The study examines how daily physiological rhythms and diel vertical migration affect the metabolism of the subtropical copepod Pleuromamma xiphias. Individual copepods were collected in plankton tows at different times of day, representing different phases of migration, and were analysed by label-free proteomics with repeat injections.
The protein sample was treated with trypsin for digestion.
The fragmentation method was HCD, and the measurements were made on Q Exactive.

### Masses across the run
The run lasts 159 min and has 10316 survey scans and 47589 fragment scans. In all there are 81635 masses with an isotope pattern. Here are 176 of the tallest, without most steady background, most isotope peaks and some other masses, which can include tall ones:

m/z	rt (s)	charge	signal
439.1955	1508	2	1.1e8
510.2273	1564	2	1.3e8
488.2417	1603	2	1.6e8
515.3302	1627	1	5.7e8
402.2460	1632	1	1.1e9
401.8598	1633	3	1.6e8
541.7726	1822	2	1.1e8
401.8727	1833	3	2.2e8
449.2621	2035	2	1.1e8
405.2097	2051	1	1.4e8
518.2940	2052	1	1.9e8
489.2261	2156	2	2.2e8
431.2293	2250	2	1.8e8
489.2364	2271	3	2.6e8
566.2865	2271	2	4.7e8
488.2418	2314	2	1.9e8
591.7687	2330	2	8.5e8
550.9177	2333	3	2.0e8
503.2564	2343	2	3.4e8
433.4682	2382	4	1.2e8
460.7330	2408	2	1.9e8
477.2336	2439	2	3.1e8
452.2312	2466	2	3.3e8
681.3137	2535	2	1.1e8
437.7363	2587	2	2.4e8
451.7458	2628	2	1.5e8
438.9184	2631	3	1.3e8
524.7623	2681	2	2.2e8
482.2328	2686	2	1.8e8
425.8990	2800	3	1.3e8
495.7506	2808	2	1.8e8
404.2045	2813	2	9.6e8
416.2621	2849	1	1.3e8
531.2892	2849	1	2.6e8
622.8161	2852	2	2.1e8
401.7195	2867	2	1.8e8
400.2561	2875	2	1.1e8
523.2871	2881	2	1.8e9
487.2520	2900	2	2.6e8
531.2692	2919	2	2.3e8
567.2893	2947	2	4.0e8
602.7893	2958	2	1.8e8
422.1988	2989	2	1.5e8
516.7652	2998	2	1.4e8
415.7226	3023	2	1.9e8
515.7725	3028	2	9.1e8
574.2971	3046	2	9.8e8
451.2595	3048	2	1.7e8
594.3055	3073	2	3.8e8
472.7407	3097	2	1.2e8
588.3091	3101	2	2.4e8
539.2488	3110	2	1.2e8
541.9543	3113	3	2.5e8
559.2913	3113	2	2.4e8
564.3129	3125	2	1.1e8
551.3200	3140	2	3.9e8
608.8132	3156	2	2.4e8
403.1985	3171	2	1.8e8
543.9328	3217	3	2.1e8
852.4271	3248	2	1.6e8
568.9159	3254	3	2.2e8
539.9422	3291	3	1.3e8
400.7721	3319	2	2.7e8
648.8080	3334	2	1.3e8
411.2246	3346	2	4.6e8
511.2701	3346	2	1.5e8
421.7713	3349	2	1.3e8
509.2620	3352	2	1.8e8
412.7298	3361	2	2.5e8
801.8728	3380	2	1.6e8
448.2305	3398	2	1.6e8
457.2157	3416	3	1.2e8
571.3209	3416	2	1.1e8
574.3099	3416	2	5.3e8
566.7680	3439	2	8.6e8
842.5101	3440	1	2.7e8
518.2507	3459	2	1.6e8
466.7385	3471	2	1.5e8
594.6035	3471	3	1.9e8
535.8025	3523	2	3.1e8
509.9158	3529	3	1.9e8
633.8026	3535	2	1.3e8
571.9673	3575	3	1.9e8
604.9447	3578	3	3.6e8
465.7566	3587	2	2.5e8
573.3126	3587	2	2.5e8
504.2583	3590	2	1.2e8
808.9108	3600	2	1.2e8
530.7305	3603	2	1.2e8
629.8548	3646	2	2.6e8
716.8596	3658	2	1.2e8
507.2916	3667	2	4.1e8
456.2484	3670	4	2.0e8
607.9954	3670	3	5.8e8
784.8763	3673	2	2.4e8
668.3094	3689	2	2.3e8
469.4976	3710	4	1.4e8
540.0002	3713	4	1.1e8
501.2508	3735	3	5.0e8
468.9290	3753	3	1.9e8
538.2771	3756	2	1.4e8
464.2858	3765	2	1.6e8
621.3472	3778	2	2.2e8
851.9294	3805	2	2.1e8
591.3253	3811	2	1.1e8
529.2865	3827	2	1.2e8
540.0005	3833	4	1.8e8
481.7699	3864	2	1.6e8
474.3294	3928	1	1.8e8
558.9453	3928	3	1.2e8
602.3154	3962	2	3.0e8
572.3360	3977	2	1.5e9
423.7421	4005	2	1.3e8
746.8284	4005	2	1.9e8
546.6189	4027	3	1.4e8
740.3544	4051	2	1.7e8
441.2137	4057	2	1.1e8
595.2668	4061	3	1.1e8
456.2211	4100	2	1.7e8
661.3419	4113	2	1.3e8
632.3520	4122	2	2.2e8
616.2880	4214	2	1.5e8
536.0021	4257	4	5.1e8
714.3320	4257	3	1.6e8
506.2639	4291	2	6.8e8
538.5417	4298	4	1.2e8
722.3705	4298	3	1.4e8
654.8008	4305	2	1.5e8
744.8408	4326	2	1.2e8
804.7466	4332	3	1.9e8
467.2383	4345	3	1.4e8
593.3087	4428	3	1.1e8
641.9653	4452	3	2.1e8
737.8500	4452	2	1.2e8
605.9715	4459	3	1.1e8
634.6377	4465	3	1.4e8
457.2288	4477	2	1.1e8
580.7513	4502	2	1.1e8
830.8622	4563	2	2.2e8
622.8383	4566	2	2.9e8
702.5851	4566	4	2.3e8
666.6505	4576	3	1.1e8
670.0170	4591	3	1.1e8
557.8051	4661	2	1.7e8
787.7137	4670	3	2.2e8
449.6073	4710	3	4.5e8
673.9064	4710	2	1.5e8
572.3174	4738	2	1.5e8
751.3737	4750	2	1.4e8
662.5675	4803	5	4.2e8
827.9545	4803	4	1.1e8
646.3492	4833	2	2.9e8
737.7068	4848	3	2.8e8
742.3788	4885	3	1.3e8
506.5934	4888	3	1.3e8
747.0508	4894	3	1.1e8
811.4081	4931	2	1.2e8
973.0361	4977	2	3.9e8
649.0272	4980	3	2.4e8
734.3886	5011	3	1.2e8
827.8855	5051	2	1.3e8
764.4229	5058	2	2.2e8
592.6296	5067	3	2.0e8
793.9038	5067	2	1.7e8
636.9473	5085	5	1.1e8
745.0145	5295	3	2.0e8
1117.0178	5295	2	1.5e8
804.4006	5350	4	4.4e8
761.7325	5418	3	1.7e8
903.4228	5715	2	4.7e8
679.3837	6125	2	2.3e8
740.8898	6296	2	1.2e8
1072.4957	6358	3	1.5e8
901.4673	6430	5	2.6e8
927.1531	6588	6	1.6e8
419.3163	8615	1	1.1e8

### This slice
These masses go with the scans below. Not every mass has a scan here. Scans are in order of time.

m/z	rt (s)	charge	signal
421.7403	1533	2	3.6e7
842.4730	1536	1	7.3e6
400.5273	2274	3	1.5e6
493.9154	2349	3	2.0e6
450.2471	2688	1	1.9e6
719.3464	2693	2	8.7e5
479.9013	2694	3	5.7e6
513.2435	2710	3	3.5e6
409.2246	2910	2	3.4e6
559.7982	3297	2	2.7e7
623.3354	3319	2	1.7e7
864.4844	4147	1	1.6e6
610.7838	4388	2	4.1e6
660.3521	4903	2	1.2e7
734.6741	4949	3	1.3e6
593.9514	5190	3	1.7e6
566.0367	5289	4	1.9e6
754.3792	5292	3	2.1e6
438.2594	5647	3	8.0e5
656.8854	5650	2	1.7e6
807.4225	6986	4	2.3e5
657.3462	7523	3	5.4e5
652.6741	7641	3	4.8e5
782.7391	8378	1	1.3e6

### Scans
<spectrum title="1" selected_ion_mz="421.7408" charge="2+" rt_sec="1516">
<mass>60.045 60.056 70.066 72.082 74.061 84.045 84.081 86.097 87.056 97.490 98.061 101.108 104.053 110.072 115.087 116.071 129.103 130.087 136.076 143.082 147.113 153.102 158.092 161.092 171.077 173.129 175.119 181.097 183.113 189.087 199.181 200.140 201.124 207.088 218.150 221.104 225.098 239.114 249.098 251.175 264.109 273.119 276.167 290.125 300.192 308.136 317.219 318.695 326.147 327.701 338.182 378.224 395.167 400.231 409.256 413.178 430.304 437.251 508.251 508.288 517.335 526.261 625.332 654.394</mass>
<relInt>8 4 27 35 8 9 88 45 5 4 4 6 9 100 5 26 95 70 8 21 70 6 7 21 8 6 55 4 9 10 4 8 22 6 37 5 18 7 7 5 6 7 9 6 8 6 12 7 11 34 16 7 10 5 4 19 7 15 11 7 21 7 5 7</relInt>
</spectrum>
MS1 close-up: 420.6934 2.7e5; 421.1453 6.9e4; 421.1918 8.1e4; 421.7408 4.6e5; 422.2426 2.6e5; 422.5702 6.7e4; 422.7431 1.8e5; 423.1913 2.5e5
Identified fragments: 147.11 is y1, 218.15 is y2, 317.22 is y3, 430.30 is y4, 517.34 is y5, 654.39 is y6, 327.70 is y6^2+, 378.22 is y7^2+, 189.09 is b2, 326.15 is b3, 413.18 is b4, 526.26 is b5, 625.33 is b6, 129.10 is y1-H2O, 130.09 is y1-NH3, 200.14 is y2-H2O, 201.12 is y2-NH3, 300.19 is y3-NH3, 318.70 is y6-H2O^2+, 171.08 is b2-H2O, 308.14 is b3-H2O, 395.17 is b4-H2O, 508.25 is b5-H2O, 60.05 is a1, 161.09 is a2, 207.09 is internal-HS-H2O, 221.10 is internal-TH-H2O, 225.10 is internal-HS, 239.11 is internal-TH, 338.18 is internal-HSL, 437.25 is internal-HSLV, 72.08 is V immonium, 74.06 is T immonium, 84.08 is K-NH3 immonium, 86.10 is L/I immonium, 101.11 is K immonium, 110.07 is H immonium
Rank 1: STHSLVAK, probability 0.99

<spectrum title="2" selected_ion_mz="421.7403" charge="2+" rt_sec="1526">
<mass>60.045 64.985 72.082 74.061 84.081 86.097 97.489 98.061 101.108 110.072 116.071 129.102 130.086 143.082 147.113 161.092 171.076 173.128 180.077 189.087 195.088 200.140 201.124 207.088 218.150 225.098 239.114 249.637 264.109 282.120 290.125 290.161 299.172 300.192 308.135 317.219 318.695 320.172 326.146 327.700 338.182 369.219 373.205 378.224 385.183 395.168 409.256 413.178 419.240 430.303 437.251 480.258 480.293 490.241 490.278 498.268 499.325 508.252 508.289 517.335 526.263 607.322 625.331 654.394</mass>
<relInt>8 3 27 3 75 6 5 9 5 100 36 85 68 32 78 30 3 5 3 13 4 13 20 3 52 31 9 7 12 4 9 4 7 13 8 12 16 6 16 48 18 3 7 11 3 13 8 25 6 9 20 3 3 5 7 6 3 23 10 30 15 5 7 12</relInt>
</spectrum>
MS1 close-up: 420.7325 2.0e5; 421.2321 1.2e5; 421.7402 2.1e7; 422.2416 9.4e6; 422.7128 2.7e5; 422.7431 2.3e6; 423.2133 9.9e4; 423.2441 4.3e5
Same precursor as scan 1 and at about the same time. Shared peaks include that scan's y1, y2, y3, y4, y5, y6, y6^2+ and y7^2+.
Identified fragments: 147.11 is y1, 218.15 is y2, 317.22 is y3, 430.30 is y4, 517.34 is y5, 654.39 is y6, 327.70 is y6^2+, 378.22 is y7^2+, 189.09 is b2, 326.15 is b3, 413.18 is b4, 526.26 is b5, 625.33 is b6, 129.10 is y1-H2O, 130.09 is y1-NH3, 200.14 is y2-H2O, 201.12 is y2-NH3, 300.19 is y3-NH3, 499.33 is y5-H2O, 318.70 is y6-H2O^2+, 369.22 is y7-H2O^2+, 171.08 is b2-H2O, 308.14 is b3-H2O, 395.17 is b4-H2O, 508.25 is b5-H2O, 607.32 is b6-H2O, 60.05 is a1, 161.09 is a2, 385.18 is a4, 498.27 is a5, 207.09 is internal-HS-H2O, 225.10 is internal-HS, 239.11 is internal-TH, 320.17 is internal-HSL-H2O, 338.18 is internal-HSL, 437.25 is internal-HSLV, 72.08 is V immonium, 74.06 is T immonium, 84.08 is K-NH3 immonium, 86.10 is L/I immonium, 101.11 is K immonium, 110.07 is H immonium
Rank 1: STHSLVAK, probability 0.99

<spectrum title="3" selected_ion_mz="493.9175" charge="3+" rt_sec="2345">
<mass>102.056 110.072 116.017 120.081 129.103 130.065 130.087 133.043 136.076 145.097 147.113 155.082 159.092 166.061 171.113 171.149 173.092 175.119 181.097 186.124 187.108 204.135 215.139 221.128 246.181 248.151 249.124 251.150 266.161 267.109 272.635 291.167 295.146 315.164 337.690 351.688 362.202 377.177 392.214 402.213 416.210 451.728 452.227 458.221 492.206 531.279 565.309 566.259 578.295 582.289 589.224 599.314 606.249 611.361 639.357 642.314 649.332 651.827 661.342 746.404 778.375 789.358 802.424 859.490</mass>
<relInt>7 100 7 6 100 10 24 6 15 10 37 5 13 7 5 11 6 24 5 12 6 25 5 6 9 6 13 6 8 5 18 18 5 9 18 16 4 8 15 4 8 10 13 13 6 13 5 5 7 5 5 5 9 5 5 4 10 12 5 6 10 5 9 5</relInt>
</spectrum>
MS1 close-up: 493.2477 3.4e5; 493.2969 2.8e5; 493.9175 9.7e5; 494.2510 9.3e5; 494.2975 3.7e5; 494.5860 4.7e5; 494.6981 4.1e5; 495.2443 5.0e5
Identified fragments: 147.11 is y1, 204.14 is y2, 291.17 is y3, 392.21 is y4, 578.30 is y5, 649.33 is y6, 778.38 is y7, 458.22 is y8^2+, 266.16 is b2, 452.23 is b4, 565.31 is b5, 351.69 is b6^2+, 416.21 is b7^2+, 451.73 is b8^2+, 129.10 is y1-H2O, 130.09 is y1-NH3, 186.12 is y2-H2O, 187.11 is y2-NH3, 248.15 is b2-H2O, 251.15 is internal-IH, 267.11 is internal-HE, 315.16 is internal-KAD, 102.06 is E immonium, 110.07 is H immonium, 159.09 is W immonium
Rank 1: HKADIHEAWTSGK, probability 0.99

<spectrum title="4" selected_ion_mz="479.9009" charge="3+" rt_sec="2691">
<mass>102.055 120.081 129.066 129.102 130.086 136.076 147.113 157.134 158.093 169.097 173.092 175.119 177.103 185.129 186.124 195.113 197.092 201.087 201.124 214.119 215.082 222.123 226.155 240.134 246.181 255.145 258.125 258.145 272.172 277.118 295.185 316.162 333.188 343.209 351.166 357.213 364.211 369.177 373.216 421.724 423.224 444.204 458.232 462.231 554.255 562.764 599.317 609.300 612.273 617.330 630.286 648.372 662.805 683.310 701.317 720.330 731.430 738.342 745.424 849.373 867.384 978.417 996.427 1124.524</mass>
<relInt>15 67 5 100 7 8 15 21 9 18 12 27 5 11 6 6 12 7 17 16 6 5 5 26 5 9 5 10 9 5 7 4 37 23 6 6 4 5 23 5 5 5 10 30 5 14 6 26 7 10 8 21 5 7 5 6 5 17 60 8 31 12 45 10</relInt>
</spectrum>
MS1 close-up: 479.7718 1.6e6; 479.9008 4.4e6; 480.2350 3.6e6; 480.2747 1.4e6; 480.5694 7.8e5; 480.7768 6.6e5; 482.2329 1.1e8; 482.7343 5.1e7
Identified fragments: 175.12 is y1, 333.19 is y3, 462.23 is y4, 609.30 is y5, 738.34 is y6, 867.38 is y7, 996.43 is y8, 1124.52 is y9, 562.76 is y9^2+, 662.81 is y11^2+, 185.13 is b2, 158.09 is y1-NH3, 316.16 is y3-NH3, 720.33 is y6-H2O, 849.37 is y7-H2O, 978.42 is y8-H2O, 554.26 is y9-NH3^2+, 157.13 is a2, 173.09 is internal-AE-CO, 201.09 is internal-AE, 240.13 is internal-EK-H2O, 258.15 is internal-EK, 277.12 is internal-EF, 102.06 is E immonium, 120.08 is F immonium
Rank 1: IAEKEEEFEGTR, probability 0.99

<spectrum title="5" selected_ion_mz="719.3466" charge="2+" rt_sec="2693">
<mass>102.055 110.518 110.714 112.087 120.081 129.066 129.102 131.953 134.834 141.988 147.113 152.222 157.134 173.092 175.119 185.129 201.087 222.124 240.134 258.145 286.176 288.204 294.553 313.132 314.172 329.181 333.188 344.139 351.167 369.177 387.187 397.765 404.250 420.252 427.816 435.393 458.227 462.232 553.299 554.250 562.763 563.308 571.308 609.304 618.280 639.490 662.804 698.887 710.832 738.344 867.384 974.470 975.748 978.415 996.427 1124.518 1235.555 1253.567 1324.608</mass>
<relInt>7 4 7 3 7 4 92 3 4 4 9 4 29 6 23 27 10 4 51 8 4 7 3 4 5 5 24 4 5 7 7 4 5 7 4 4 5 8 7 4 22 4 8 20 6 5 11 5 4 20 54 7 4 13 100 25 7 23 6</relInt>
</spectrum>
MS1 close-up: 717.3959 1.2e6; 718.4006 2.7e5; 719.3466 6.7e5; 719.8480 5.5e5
Same neutral mass as scan 4, in a different charge state and at about the same time. Recurring here: scan 4's y4, y5, y6, y7, y8, y9, y9^2+ and y11^2+.
Identified fragments: 175.12 is y1, 333.19 is y3, 462.23 is y4, 609.30 is y5, 738.34 is y6, 867.38 is y7, 996.43 is y8, 1124.52 is y9, 562.76 is y9^2+, 1253.57 is y10, 1324.61 is y11, 662.80 is y11^2+, 185.13 is b2, 314.17 is b3, 571.31 is b5, 978.42 is y8-H2O, 554.25 is y9-NH3^2+, 1235.56 is y10-H2O, 618.28 is y10-H2O^2+, 553.30 is b5-H2O, 157.13 is a2, 286.18 is a3, 710.83 is precursor-NH3^2+, 173.09 is internal-AE-CO, 201.09 is internal-AE, 240.13 is internal-EK-H2O, 258.15 is internal-EK, 329.18 is internal-AEK, 369.18 is internal-EKE-H2O, 387.19 is internal-EKE, 458.23 is internal-AEKE, 102.06 is E immonium, 112.09 is R-NH3 immonium, 120.08 is F immonium
Rank 1: IAEKEEEFEGTR, probability 0.99

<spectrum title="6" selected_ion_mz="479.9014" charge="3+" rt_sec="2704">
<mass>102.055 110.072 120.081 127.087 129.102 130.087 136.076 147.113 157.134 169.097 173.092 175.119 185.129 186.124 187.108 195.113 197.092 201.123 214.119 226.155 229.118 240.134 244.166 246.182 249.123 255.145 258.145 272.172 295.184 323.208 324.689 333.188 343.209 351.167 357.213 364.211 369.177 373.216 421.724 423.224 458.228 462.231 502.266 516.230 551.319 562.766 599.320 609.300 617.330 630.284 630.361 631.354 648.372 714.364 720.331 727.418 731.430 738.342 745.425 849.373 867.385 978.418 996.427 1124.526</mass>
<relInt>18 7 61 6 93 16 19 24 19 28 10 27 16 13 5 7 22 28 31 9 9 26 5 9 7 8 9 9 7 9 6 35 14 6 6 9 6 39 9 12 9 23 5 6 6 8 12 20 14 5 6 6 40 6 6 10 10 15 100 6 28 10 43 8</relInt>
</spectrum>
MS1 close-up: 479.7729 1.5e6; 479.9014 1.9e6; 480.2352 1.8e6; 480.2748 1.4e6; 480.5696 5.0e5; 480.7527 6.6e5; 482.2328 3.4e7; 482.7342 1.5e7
Same precursor as scan 4 and at about the same time. Shared peaks include that scan's y3, y4, y5, y6, y7, y8, y9 and y9^2+.
Identified fragments: 175.12 is y1, 333.19 is y3, 462.23 is y4, 609.30 is y5, 738.34 is y6, 867.39 is y7, 996.43 is y8, 1124.53 is y9, 562.77 is y9^2+, 185.13 is b2, 720.33 is y6-H2O, 849.37 is y7-H2O, 978.42 is y8-H2O, 157.13 is a2, 458.23 is internal-AEKE, 516.23 is internal-EKEE, 102.06 is E immonium, 120.08 is F immonium
Rank 1: IAEKEEEFEGTR, probability 0.99

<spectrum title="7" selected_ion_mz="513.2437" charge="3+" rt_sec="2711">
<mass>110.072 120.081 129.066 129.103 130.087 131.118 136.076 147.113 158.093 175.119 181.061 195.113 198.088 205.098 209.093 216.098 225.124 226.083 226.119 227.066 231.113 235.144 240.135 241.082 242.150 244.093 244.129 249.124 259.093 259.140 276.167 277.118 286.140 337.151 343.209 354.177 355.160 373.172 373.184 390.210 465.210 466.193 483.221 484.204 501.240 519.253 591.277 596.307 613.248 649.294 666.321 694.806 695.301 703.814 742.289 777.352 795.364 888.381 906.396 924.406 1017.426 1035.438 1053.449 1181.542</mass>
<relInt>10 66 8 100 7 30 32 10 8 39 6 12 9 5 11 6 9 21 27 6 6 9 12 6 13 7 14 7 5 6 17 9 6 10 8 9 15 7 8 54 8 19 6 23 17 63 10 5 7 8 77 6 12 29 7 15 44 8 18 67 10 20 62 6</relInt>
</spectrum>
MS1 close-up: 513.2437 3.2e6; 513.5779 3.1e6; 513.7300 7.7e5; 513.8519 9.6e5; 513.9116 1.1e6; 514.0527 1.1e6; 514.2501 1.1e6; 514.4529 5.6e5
Identified fragments: 175.12 is y1, 276.17 is y2, 390.21 is y3, 519.25 is y4, 666.32 is y5, 795.36 is y6, 924.41 is y7, 1053.45 is y8, 1181.54 is y9, 591.28 is y9^2+, 158.09 is y1-NH3, 259.14 is y2-NH3, 373.18 is y3-NH3, 501.24 is y4-H2O, 649.29 is y5-NH3, 777.35 is y6-H2O, 906.40 is y7-H2O, 1035.44 is y8-H2O, 596.31 is b5-H2O, 198.09 is internal-NT-H2O, 216.10 is internal-NT, 226.08 is internal-EN-H2O, 241.08 is internal-EE-H2O, 244.09 is internal-EN, 249.12 is internal-EF-CO, 259.09 is internal-EE, 277.12 is internal-EF, 120.08 is F immonium
Rank 1: VQEKEEEFENTR, probability 0.99

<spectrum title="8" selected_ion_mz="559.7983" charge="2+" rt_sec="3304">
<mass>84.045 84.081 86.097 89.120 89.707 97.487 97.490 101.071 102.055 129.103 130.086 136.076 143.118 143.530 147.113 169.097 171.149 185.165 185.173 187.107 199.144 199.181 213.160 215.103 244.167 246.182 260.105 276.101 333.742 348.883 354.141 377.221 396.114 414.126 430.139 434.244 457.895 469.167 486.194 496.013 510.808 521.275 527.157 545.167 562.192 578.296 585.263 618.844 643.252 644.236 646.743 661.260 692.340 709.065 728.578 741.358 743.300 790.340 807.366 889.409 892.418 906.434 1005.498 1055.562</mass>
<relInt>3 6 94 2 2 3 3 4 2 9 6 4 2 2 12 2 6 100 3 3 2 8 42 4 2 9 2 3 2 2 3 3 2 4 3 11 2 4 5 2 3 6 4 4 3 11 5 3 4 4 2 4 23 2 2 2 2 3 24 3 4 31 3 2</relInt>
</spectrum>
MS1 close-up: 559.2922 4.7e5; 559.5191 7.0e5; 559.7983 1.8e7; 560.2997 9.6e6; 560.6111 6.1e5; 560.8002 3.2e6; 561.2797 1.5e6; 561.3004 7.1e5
Identified fragments: 147.11 is y1, 246.18 is y2, 377.22 is y3, 434.24 is y4, 521.28 is y5, 578.30 is y6, 692.34 is y7, 807.37 is y8, 906.43 is y9, 1005.50 is y10, 213.16 is b2, 129.10 is y1-H2O, 130.09 is y1-NH3, 790.34 is y8-NH3, 889.41 is y9-NH3, 185.17 is a2, 171.15 is internal-VV-CO, 187.11 is internal-VD-CO, 199.14 is internal-VV, 215.10 is internal-VD, 276.10 is internal-SGM, 84.08 is K-NH3 immonium, 86.10 is L/I immonium
Rank 1: LVVDNGSGMVK, probability 0.99

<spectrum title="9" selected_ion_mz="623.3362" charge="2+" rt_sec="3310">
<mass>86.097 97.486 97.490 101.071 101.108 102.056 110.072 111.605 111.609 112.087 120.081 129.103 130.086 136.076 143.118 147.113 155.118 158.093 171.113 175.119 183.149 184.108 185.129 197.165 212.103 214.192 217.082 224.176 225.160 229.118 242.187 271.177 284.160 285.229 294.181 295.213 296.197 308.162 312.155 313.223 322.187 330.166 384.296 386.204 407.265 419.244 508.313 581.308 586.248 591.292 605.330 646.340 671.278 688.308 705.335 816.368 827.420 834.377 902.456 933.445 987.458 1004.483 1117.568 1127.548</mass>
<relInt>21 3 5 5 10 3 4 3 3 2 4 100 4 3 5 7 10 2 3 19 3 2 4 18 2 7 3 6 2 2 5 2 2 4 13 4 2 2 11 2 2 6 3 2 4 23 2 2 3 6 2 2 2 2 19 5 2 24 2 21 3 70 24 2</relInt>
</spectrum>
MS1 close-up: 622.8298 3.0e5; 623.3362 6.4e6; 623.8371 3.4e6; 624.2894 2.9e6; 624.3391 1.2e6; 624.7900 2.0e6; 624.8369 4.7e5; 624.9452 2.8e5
Identified fragments: 175.12 is y1, 294.18 is y5^2+, 933.45 is y8, 1004.48 is y9, 1117.57 is y10, 242.19 is b2, 313.22 is b3, 330.17 is b6^2+, 158.09 is y1-NH3, 271.18 is y2-NH3, 987.46 is y9-NH3, 224.18 is b2-H2O, 225.16 is b2-NH3, 295.21 is b3-H2O, 296.20 is b3-NH3, 101.11 is a1, 214.19 is a2, 285.23 is a3, 185.13 is internal-LA, 229.12 is internal-DL, 86.10 is L/I immonium, 102.06 is E immonium, 112.09 is R-NH3 immonium
Rank 1: KLACENADLLR, probability 0.50 or KLACENADLIR, probability 0.50

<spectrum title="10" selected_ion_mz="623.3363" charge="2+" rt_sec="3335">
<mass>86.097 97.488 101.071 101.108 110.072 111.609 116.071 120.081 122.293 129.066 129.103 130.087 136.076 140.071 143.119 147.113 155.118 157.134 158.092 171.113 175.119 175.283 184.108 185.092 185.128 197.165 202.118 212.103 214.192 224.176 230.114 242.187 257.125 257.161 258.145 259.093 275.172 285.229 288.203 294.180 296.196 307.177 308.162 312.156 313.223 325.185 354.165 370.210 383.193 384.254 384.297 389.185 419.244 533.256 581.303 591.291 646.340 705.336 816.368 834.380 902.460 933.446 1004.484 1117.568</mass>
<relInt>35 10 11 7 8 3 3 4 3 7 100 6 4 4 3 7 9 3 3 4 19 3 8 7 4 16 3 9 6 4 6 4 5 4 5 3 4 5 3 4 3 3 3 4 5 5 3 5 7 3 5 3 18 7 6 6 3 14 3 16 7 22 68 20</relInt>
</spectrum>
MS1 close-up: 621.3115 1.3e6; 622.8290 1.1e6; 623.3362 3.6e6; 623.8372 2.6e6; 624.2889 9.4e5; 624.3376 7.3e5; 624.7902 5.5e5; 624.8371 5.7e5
Identified fragments: 175.12 is y1, 288.20 is y2, 294.18 is y5^2+, 933.45 is y8, 1004.48 is y9, 1117.57 is y10, 242.19 is b2, 313.22 is b3, 158.09 is y1-NH3, 224.18 is b2-H2O, 296.20 is b3-NH3, 101.11 is a1, 214.19 is a2, 285.23 is a3, 86.10 is L/I immonium
Rank 1: KLACENADLLR, probability 0.50 or KLACENADLIR, probability 0.50

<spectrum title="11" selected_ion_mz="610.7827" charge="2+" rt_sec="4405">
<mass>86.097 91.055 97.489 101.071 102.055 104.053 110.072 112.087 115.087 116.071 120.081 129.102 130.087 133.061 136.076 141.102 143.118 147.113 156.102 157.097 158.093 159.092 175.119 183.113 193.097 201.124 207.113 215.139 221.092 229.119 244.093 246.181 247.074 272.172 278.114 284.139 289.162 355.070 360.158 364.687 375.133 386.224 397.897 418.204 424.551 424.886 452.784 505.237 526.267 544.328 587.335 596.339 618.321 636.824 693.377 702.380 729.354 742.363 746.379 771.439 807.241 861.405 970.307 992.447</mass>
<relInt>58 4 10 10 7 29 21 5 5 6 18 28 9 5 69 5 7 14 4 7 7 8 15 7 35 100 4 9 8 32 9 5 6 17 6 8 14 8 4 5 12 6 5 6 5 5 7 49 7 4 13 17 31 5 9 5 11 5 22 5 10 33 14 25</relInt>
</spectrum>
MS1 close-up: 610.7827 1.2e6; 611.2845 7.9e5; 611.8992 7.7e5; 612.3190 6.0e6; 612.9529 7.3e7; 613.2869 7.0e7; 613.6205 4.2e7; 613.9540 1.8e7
Identified fragments: 175.12 is y1, 289.16 is y3, 418.20 is y4, 505.24 is y5, 618.32 is y6, 746.38 is y7, 861.41 is y8, 992.45 is y9, 229.12 is b2, 360.16 is b3, 158.09 is y1-NH3, 729.35 is y7-NH3, 364.69 is y7-H2O^2+, 201.12 is a2, 244.09 is internal-DQ, 247.07 is internal-MD, 375.13 is internal-MDQ, 86.10 is L/I immonium, 101.07 is Q immonium, 102.06 is E immonium, 104.05 is M immonium, 112.09 is R-NH3 immonium
Rank 1: DLMDQISEGGR, probability 0.99

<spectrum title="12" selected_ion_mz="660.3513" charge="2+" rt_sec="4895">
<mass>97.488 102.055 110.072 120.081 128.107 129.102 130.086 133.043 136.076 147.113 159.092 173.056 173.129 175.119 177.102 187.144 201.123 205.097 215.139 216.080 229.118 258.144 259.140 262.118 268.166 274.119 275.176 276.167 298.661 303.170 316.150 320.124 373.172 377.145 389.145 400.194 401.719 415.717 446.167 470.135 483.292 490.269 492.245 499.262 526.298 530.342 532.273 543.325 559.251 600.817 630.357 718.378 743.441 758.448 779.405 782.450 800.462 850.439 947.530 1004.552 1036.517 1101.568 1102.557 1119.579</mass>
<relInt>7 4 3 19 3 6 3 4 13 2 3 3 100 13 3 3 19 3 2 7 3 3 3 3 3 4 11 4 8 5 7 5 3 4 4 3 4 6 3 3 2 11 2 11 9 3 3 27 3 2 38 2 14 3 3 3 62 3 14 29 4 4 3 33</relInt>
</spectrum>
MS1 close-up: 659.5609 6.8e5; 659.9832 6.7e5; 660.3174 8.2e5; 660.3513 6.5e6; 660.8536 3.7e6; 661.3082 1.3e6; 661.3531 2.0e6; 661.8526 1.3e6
Identified fragments: 175.12 is y1, 276.17 is y2, 543.33 is y5, 630.36 is y6, 743.44 is y7, 800.46 is y8, 947.53 is y9, 1004.55 is y10, 1119.58 is y11, 201.12 is b2, 316.15 is b3, 373.17 is b4, 259.14 is y2-NH3, 526.30 is y5-NH3, 782.45 is y8-H2O, 1101.57 is y11-H2O, 1102.56 is y11-NH3, 559.25 is b6-H2O, 173.13 is a2, 173.06 is internal-DG, 177.10 is internal-GF-CO, 187.14 is internal-IT-CO, 205.10 is internal-GF, 215.14 is internal-IT, 229.12 is internal-ID, 258.14 is internal-GLS, 262.12 is internal-GFG, 268.17 is internal-PGI, 320.12 is internal-DGF, 377.15 is internal-DGFG, 120.08 is F immonium
Rank 1: SIDGFGLSPGITR, probability 0.99

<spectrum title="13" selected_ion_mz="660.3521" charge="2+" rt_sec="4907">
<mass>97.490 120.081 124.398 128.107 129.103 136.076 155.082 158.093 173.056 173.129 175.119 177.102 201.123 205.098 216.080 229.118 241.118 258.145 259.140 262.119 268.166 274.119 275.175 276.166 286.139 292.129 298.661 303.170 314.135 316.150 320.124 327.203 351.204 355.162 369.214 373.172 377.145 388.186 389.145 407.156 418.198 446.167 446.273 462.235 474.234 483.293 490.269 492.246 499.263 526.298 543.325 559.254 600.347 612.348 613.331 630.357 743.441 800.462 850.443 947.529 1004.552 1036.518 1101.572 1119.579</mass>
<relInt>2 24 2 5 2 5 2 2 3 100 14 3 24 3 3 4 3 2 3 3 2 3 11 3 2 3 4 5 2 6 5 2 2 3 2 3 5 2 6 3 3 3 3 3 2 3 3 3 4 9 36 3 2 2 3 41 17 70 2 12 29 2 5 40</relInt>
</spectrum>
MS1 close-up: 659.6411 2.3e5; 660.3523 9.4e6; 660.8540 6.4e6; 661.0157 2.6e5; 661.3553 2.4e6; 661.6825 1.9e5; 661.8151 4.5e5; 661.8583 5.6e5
The same precursor as scan 12 and at about the same time. Recurring here: scan 12's y2, y5, y6, y7, y8, y9, y10 and y11.
Identified fragments: 175.12 is y1, 276.17 is y2, 446.27 is y4, 543.33 is y5, 630.36 is y6, 743.44 is y7, 800.46 is y8, 947.53 is y9, 1004.55 is y10, 1119.58 is y11, 201.12 is b2, 316.15 is b3, 373.17 is b4, 158.09 is y1-NH3, 259.14 is y2-NH3, 526.30 is y5-NH3, 612.35 is y6-H2O, 613.33 is y6-NH3, 1101.57 is y11-H2O, 355.16 is b4-H2O, 559.25 is b6-H2O, 173.13 is a2, 155.08 is internal-PG, 173.06 is internal-DG, 177.10 is internal-GF-CO, 205.10 is internal-GF, 229.12 is internal-ID, 258.15 is internal-GLS, 262.12 is internal-GFG, 268.17 is internal-PGI, 286.14 is internal-IDG, 320.12 is internal-DGF, 369.21 is internal-PGIT, 377.15 is internal-DGFG, 120.08 is F immonium
Rank 1: SIDGFGLSPGITR, probability 0.99

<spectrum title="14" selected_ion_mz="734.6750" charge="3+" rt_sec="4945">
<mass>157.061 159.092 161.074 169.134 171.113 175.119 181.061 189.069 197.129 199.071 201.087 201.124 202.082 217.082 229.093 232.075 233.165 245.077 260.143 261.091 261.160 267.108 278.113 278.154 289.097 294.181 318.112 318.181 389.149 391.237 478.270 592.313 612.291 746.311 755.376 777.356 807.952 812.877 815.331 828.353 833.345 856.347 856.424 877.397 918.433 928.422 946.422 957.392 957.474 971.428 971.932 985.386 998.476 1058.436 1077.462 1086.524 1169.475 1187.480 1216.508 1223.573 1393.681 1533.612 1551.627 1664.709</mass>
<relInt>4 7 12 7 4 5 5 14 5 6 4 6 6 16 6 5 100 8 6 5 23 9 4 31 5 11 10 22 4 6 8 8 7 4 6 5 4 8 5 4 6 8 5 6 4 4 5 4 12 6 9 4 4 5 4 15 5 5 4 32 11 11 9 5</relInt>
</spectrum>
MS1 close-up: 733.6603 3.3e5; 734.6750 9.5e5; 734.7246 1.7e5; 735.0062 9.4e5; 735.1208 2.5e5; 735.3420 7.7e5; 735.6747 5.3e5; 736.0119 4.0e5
Identified fragments: 278.15 is y2, 391.24 is y3, 478.27 is y4, 592.31 is y5, 755.38 is y6, 856.42 is y7, 957.47 is y8, 1086.52 is y9, 1223.57 is y10, 612.29 is y10^2+, 1393.68 is y12, 777.36 is y13^2+, 812.88 is y14^2+, 877.40 is y15^2+, 971.43 is y17^2+, 261.16 is b2, 318.18 is b3, 260.14 is y2-H2O, 233.17 is a2, 161.07 is internal-GM-CO, 171.11 is internal-LG, 189.07 is internal-GM, 201.09 is internal-EA, 201.12 is internal-SI, 202.08 is internal-NS, 232.08 is internal-AC(cam), 261.09 is internal-ME, 267.11 is internal-HE, 278.11 is internal-YN, 289.10 is internal-AC(cam)G, 318.11 is internal-GME, 389.15 is internal-GMEA, 971.93 is y17^2+ isotope
Rank 1: FLGMEAC(cam)GIHETTYNSIMK, probability 0.99

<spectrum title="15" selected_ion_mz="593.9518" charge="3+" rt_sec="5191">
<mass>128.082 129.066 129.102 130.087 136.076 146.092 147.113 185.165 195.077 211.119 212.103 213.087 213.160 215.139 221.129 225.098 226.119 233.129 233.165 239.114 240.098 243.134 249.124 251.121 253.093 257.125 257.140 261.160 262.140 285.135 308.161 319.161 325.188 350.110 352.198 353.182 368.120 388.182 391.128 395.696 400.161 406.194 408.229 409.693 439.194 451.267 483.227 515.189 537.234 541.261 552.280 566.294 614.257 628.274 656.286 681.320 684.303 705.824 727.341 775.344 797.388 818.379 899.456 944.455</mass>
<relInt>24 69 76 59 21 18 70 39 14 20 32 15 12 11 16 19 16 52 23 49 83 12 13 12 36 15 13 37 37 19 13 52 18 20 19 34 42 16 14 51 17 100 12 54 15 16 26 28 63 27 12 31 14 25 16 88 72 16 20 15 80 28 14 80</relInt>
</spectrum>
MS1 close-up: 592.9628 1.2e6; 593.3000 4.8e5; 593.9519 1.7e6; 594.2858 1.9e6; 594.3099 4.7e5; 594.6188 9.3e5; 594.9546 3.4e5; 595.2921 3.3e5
Identified fragments: 147.11 is y1, 262.14 is y2, 319.16 is y3, 406.19 is y4, 537.23 is y5, 684.30 is y6, 797.39 is y7, 944.46 is y8, 541.26 is y9^2+, 656.29 is y11^2+, 705.82 is y12^2+, 257.13 is b2, 129.10 is y1-H2O, 130.09 is y1-NH3, 388.18 is y4-H2O, 239.11 is b2-H2O, 240.10 is b2-NH3, 352.20 is b3-H2O, 353.18 is b3-NH3, 451.27 is b4-H2O, 566.29 is b5-H2O, 681.32 is b6-H2O, 818.38 is b7-H2O, 409.69 is b7-H2O^2+, 483.23 is b8-H2O^2+, 185.17 is internal-LV-CO, 213.16 is internal-LV, 225.10 is internal-DH-CO, 233.17 is internal-FL-CO, 253.09 is internal-DH, 257.14 is internal-HF-CO, 261.16 is internal-FL, 285.14 is internal-HF, 368.12 is internal-DDH, 391.13 is internal-MSGD, 400.16 is internal-DHF, 408.23 is internal-FLF, 515.19 is internal-DDHF
Rank 1: QQLVDDHFLFMSGDK, probability 0.99

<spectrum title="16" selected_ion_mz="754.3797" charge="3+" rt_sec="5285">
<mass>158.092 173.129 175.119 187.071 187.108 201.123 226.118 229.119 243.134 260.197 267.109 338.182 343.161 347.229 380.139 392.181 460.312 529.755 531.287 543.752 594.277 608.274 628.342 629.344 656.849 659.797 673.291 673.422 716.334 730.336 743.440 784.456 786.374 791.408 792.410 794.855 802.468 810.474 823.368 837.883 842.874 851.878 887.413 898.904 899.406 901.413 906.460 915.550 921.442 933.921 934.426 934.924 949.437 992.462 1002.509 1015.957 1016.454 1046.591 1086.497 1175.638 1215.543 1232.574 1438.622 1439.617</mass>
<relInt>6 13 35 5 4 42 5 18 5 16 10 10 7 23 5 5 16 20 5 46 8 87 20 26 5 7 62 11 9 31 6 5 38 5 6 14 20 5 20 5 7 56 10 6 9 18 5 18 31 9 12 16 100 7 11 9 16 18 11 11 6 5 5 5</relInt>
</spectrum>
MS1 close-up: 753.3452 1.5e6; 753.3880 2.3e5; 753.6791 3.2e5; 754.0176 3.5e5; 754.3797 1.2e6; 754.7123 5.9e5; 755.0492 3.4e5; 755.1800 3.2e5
Identified fragments: 260.20 is y2, 347.23 is y3, 460.31 is y4, 673.42 is y7, 802.47 is y8, 915.55 is y9, 1046.59 is y10, 1175.64 is y11, 656.85 is y12^2+, 673.29 is b6, 786.37 is b7, 949.44 is b8, 1086.50 is b9, 543.75 is b9^2+, 1215.54 is b10, 608.27 is b10^2+, 730.34 is b12^2+, 794.86 is b13^2+, 823.37 is b14^2+, 851.88 is b15^2+, 901.41 is b16^2+, 784.46 is y8-H2O, 842.87 is b15-H2O^2+, 992.46 is b18-H2O^2+, 921.44 is a8, 173.13 is internal-IS-CO, 187.07 is internal-EG, 201.12 is internal-IS, 229.12 is internal-DL, 243.13 is internal-IE, 267.11 is internal-HE, 343.16 is internal-NDL, 392.18 is internal-DLY
Rank 1: TREGNDLYHEMIEGGVISLK, probability 0.99

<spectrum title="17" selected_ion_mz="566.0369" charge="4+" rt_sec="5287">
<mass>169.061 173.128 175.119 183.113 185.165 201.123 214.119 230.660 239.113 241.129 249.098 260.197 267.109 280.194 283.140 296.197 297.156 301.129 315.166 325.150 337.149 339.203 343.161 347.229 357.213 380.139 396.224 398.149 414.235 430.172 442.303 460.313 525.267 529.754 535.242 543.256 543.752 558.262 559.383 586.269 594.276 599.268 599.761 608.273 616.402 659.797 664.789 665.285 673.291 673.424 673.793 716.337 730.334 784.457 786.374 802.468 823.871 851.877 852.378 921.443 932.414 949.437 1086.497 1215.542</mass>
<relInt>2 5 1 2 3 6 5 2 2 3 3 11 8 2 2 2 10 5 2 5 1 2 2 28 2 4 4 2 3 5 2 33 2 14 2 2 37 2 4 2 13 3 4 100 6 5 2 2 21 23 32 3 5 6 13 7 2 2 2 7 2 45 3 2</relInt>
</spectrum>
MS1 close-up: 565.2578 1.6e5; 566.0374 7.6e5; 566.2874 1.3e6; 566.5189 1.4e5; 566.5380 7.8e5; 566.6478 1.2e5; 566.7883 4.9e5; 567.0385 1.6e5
The same neutral mass as scan 16, in a different charge state and at about the same time. The peaks in common include that scan's b10^2+, b12^2+, b15^2+, y2, y3, y4, y7 and y8.
Identified fragments: 260.20 is y2, 347.23 is y3, 460.31 is y4, 230.66 is y4^2+, 559.38 is y5, 280.19 is y5^2+, 616.40 is y6, 673.42 is y7, 802.47 is y8, 558.26 is b5, 673.29 is b6, 337.15 is b6^2+, 786.37 is b7, 949.44 is b8, 1086.50 is b9, 543.75 is b9^2+, 1215.54 is b10, 608.27 is b10^2+, 673.79 is b11^2+, 730.33 is b12^2+, 851.88 is b15^2+, 442.30 is y4-H2O, 784.46 is y8-H2O, 241.13 is b2-NH3, 932.41 is b8-NH3, 535.24 is b9-NH3^2+, 599.27 is b10-H2O^2+, 599.76 is b10-NH3^2+, 664.79 is b11-H2O^2+, 665.29 is b11-NH3^2+, 921.44 is a8, 173.13 is internal-IS-CO, 183.11 is internal-IS-H2O, 201.12 is internal-IS, 214.12 is internal-GGV, 239.11 is internal-HE-CO, 249.10 is internal-HE-H2O, 267.11 is internal-HE, 301.13 is internal-YH, 343.16 is internal-NDL, 357.21 is internal-GVIS, 380.14 is internal-HEM-H2O, 398.15 is internal-HEM, 430.17 is internal-YHE, 543.26 is internal-LYHE, 852.38 is b15^2+ isotope
Rank 1: TREGNDLYHEMIEGGVISLK, probability 0.99

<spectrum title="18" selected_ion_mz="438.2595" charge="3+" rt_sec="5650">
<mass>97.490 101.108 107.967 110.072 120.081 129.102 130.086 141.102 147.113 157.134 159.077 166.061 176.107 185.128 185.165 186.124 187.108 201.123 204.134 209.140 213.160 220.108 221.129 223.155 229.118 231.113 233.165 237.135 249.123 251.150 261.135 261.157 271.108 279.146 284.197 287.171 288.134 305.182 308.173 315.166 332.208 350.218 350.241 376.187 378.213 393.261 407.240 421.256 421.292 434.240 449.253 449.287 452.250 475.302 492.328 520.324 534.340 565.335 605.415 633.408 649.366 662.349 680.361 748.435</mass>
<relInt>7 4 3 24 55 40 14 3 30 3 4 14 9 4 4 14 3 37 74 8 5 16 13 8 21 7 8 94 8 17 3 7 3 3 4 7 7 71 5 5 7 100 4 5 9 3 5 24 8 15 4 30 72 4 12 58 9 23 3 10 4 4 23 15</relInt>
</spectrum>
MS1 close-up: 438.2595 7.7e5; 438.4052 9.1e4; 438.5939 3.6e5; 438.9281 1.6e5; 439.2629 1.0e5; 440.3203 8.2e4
Identified fragments: 147.11 is y1, 204.13 is y2, 305.18 is y3, 452.25 is y4, 565.34 is y5, 680.36 is y6, 237.14 is b2, 350.22 is b3, 520.32 is b5, 633.41 is b6, 748.44 is b7, 129.10 is y1-H2O, 130.09 is y1-NH3, 186.12 is y2-H2O, 187.11 is y2-NH3, 287.17 is y3-H2O, 434.24 is y4-H2O, 662.35 is y6-H2O, 332.21 is b3-H2O, 209.14 is a2, 492.33 is a5, 605.42 is a6, 159.08 is internal-TG, 201.12 is internal-ID-CO, 221.13 is internal-FT-CO, 223.16 is internal-HL-CO, 229.12 is internal-ID, 231.11 is internal-FT-H2O, 233.17 is internal-LF-CO, 249.12 is internal-FT, 251.15 is internal-HL, 261.16 is internal-LF, 284.20 is internal-LIG, 376.19 is internal-DLF, 421.26 is internal-HLIG, 101.11 is K immonium, 110.07 is H immonium, 120.08 is F immonium
Rank 1: VHLIGIDLFTGK, probability 0.99

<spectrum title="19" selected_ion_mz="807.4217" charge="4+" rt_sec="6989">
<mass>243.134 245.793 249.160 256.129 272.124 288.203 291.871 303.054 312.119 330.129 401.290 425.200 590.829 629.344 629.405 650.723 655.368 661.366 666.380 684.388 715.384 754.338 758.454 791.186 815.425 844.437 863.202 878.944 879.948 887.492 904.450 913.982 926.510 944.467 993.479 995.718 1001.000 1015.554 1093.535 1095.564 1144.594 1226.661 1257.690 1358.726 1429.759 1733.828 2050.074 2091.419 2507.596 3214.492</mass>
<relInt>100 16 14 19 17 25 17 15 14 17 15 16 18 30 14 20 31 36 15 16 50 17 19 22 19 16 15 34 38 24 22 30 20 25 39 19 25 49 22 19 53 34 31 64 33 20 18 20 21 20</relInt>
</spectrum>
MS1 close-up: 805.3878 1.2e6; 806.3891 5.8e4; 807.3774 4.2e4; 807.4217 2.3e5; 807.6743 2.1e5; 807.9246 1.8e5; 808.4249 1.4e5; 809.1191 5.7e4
Identified fragments: 288.20 is y2, 629.41 is y5, 758.45 is y6, 887.49 is y7, 1015.55 is y8, 1144.59 is y9, 1257.69 is y10, 629.34 is y10^2+, 243.13 is b2, 1095.56 is b9-NH3, 904.45 is b16-H2O^2+, 272.12 is internal-AEA, 312.12 is internal-EEA-H2O, 330.13 is internal-EEA
Rank 1: LELEKEELQAALEEAEAALEQEENKVLR at M+2, probability 0.45 or LEIEKEELQAALEEAEAALEQEENKVLR at M+2, probability 0.45

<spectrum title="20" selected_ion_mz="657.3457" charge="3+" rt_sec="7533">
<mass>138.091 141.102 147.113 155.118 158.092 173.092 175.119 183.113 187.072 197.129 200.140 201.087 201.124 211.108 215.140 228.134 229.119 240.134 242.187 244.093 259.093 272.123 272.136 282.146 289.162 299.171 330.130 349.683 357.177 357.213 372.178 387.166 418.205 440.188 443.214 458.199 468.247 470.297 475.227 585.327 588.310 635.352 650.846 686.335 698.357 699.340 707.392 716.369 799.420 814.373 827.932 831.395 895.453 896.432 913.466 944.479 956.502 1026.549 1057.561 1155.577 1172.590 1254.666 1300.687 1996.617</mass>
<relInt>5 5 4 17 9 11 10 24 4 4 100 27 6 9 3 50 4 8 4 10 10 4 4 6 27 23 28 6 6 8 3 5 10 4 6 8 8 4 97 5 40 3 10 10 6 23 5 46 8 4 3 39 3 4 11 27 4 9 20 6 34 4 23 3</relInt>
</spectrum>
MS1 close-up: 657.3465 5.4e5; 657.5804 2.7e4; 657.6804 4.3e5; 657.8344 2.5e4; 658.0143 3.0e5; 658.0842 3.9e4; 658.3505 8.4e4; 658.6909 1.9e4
Identified fragments: -
Rank 1: unknown

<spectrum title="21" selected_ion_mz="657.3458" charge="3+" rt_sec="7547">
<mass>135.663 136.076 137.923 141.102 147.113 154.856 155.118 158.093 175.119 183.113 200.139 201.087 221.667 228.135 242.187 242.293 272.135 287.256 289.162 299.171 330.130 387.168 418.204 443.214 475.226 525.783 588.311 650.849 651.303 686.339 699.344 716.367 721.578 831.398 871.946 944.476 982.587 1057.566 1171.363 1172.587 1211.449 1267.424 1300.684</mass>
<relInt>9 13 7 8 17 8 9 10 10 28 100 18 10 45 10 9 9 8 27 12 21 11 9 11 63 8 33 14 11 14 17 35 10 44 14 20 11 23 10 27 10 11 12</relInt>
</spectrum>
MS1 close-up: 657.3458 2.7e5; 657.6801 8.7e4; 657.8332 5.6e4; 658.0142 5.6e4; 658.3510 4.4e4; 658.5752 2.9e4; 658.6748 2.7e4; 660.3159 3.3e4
Identified fragments: -
Rank 1: none found

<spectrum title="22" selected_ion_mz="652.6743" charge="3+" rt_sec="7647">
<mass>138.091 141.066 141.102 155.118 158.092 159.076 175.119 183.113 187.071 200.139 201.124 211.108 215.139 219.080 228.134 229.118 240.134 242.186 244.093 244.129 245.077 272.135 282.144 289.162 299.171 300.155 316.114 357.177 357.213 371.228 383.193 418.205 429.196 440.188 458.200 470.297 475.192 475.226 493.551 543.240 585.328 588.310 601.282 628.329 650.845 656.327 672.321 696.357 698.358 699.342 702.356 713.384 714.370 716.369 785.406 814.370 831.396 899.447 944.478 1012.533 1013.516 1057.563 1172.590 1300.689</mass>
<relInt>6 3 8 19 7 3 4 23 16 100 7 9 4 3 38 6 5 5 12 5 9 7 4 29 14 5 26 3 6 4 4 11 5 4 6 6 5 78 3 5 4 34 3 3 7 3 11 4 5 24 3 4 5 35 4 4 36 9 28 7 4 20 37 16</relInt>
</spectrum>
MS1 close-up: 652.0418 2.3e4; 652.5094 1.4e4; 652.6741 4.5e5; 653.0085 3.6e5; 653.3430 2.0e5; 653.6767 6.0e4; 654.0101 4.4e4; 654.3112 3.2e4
Identified fragments: -
Rank 1: unidentified

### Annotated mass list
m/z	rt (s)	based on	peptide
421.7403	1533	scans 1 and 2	STHSLVAK
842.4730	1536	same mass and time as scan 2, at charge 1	STHSLVAK
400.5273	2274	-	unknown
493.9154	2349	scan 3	HKADIHEAWTSGK
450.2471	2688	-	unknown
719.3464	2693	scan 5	IAEKEEEFEGTR
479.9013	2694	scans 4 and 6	IAEKEEEFEGTR
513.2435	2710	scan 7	VQEKEEEFENTR
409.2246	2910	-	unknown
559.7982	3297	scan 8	LVVDNGSGMVK
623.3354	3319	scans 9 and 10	KLACENADLLR (I or L uncertain)
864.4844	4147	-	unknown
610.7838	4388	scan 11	DLMDQISEGGR
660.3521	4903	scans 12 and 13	SIDGFGLSPGITR
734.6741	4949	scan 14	FLGMEAC(cam)GIHETTYNSIMK
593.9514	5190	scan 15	QQLVDDHFLFMSGDK
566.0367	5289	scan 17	TREGNDLYHEMIEGGVISLK
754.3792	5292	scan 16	TREGNDLYHEMIEGGVISLK
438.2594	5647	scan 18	VHLIGIDLFTGK
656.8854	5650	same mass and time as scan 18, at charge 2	VHLIGIDLFTGK
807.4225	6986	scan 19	LELEKEELQAALEEAEAALEQEENKVLR at M+2 (I or L uncertain)
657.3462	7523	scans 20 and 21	unknown
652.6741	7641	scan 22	unknown
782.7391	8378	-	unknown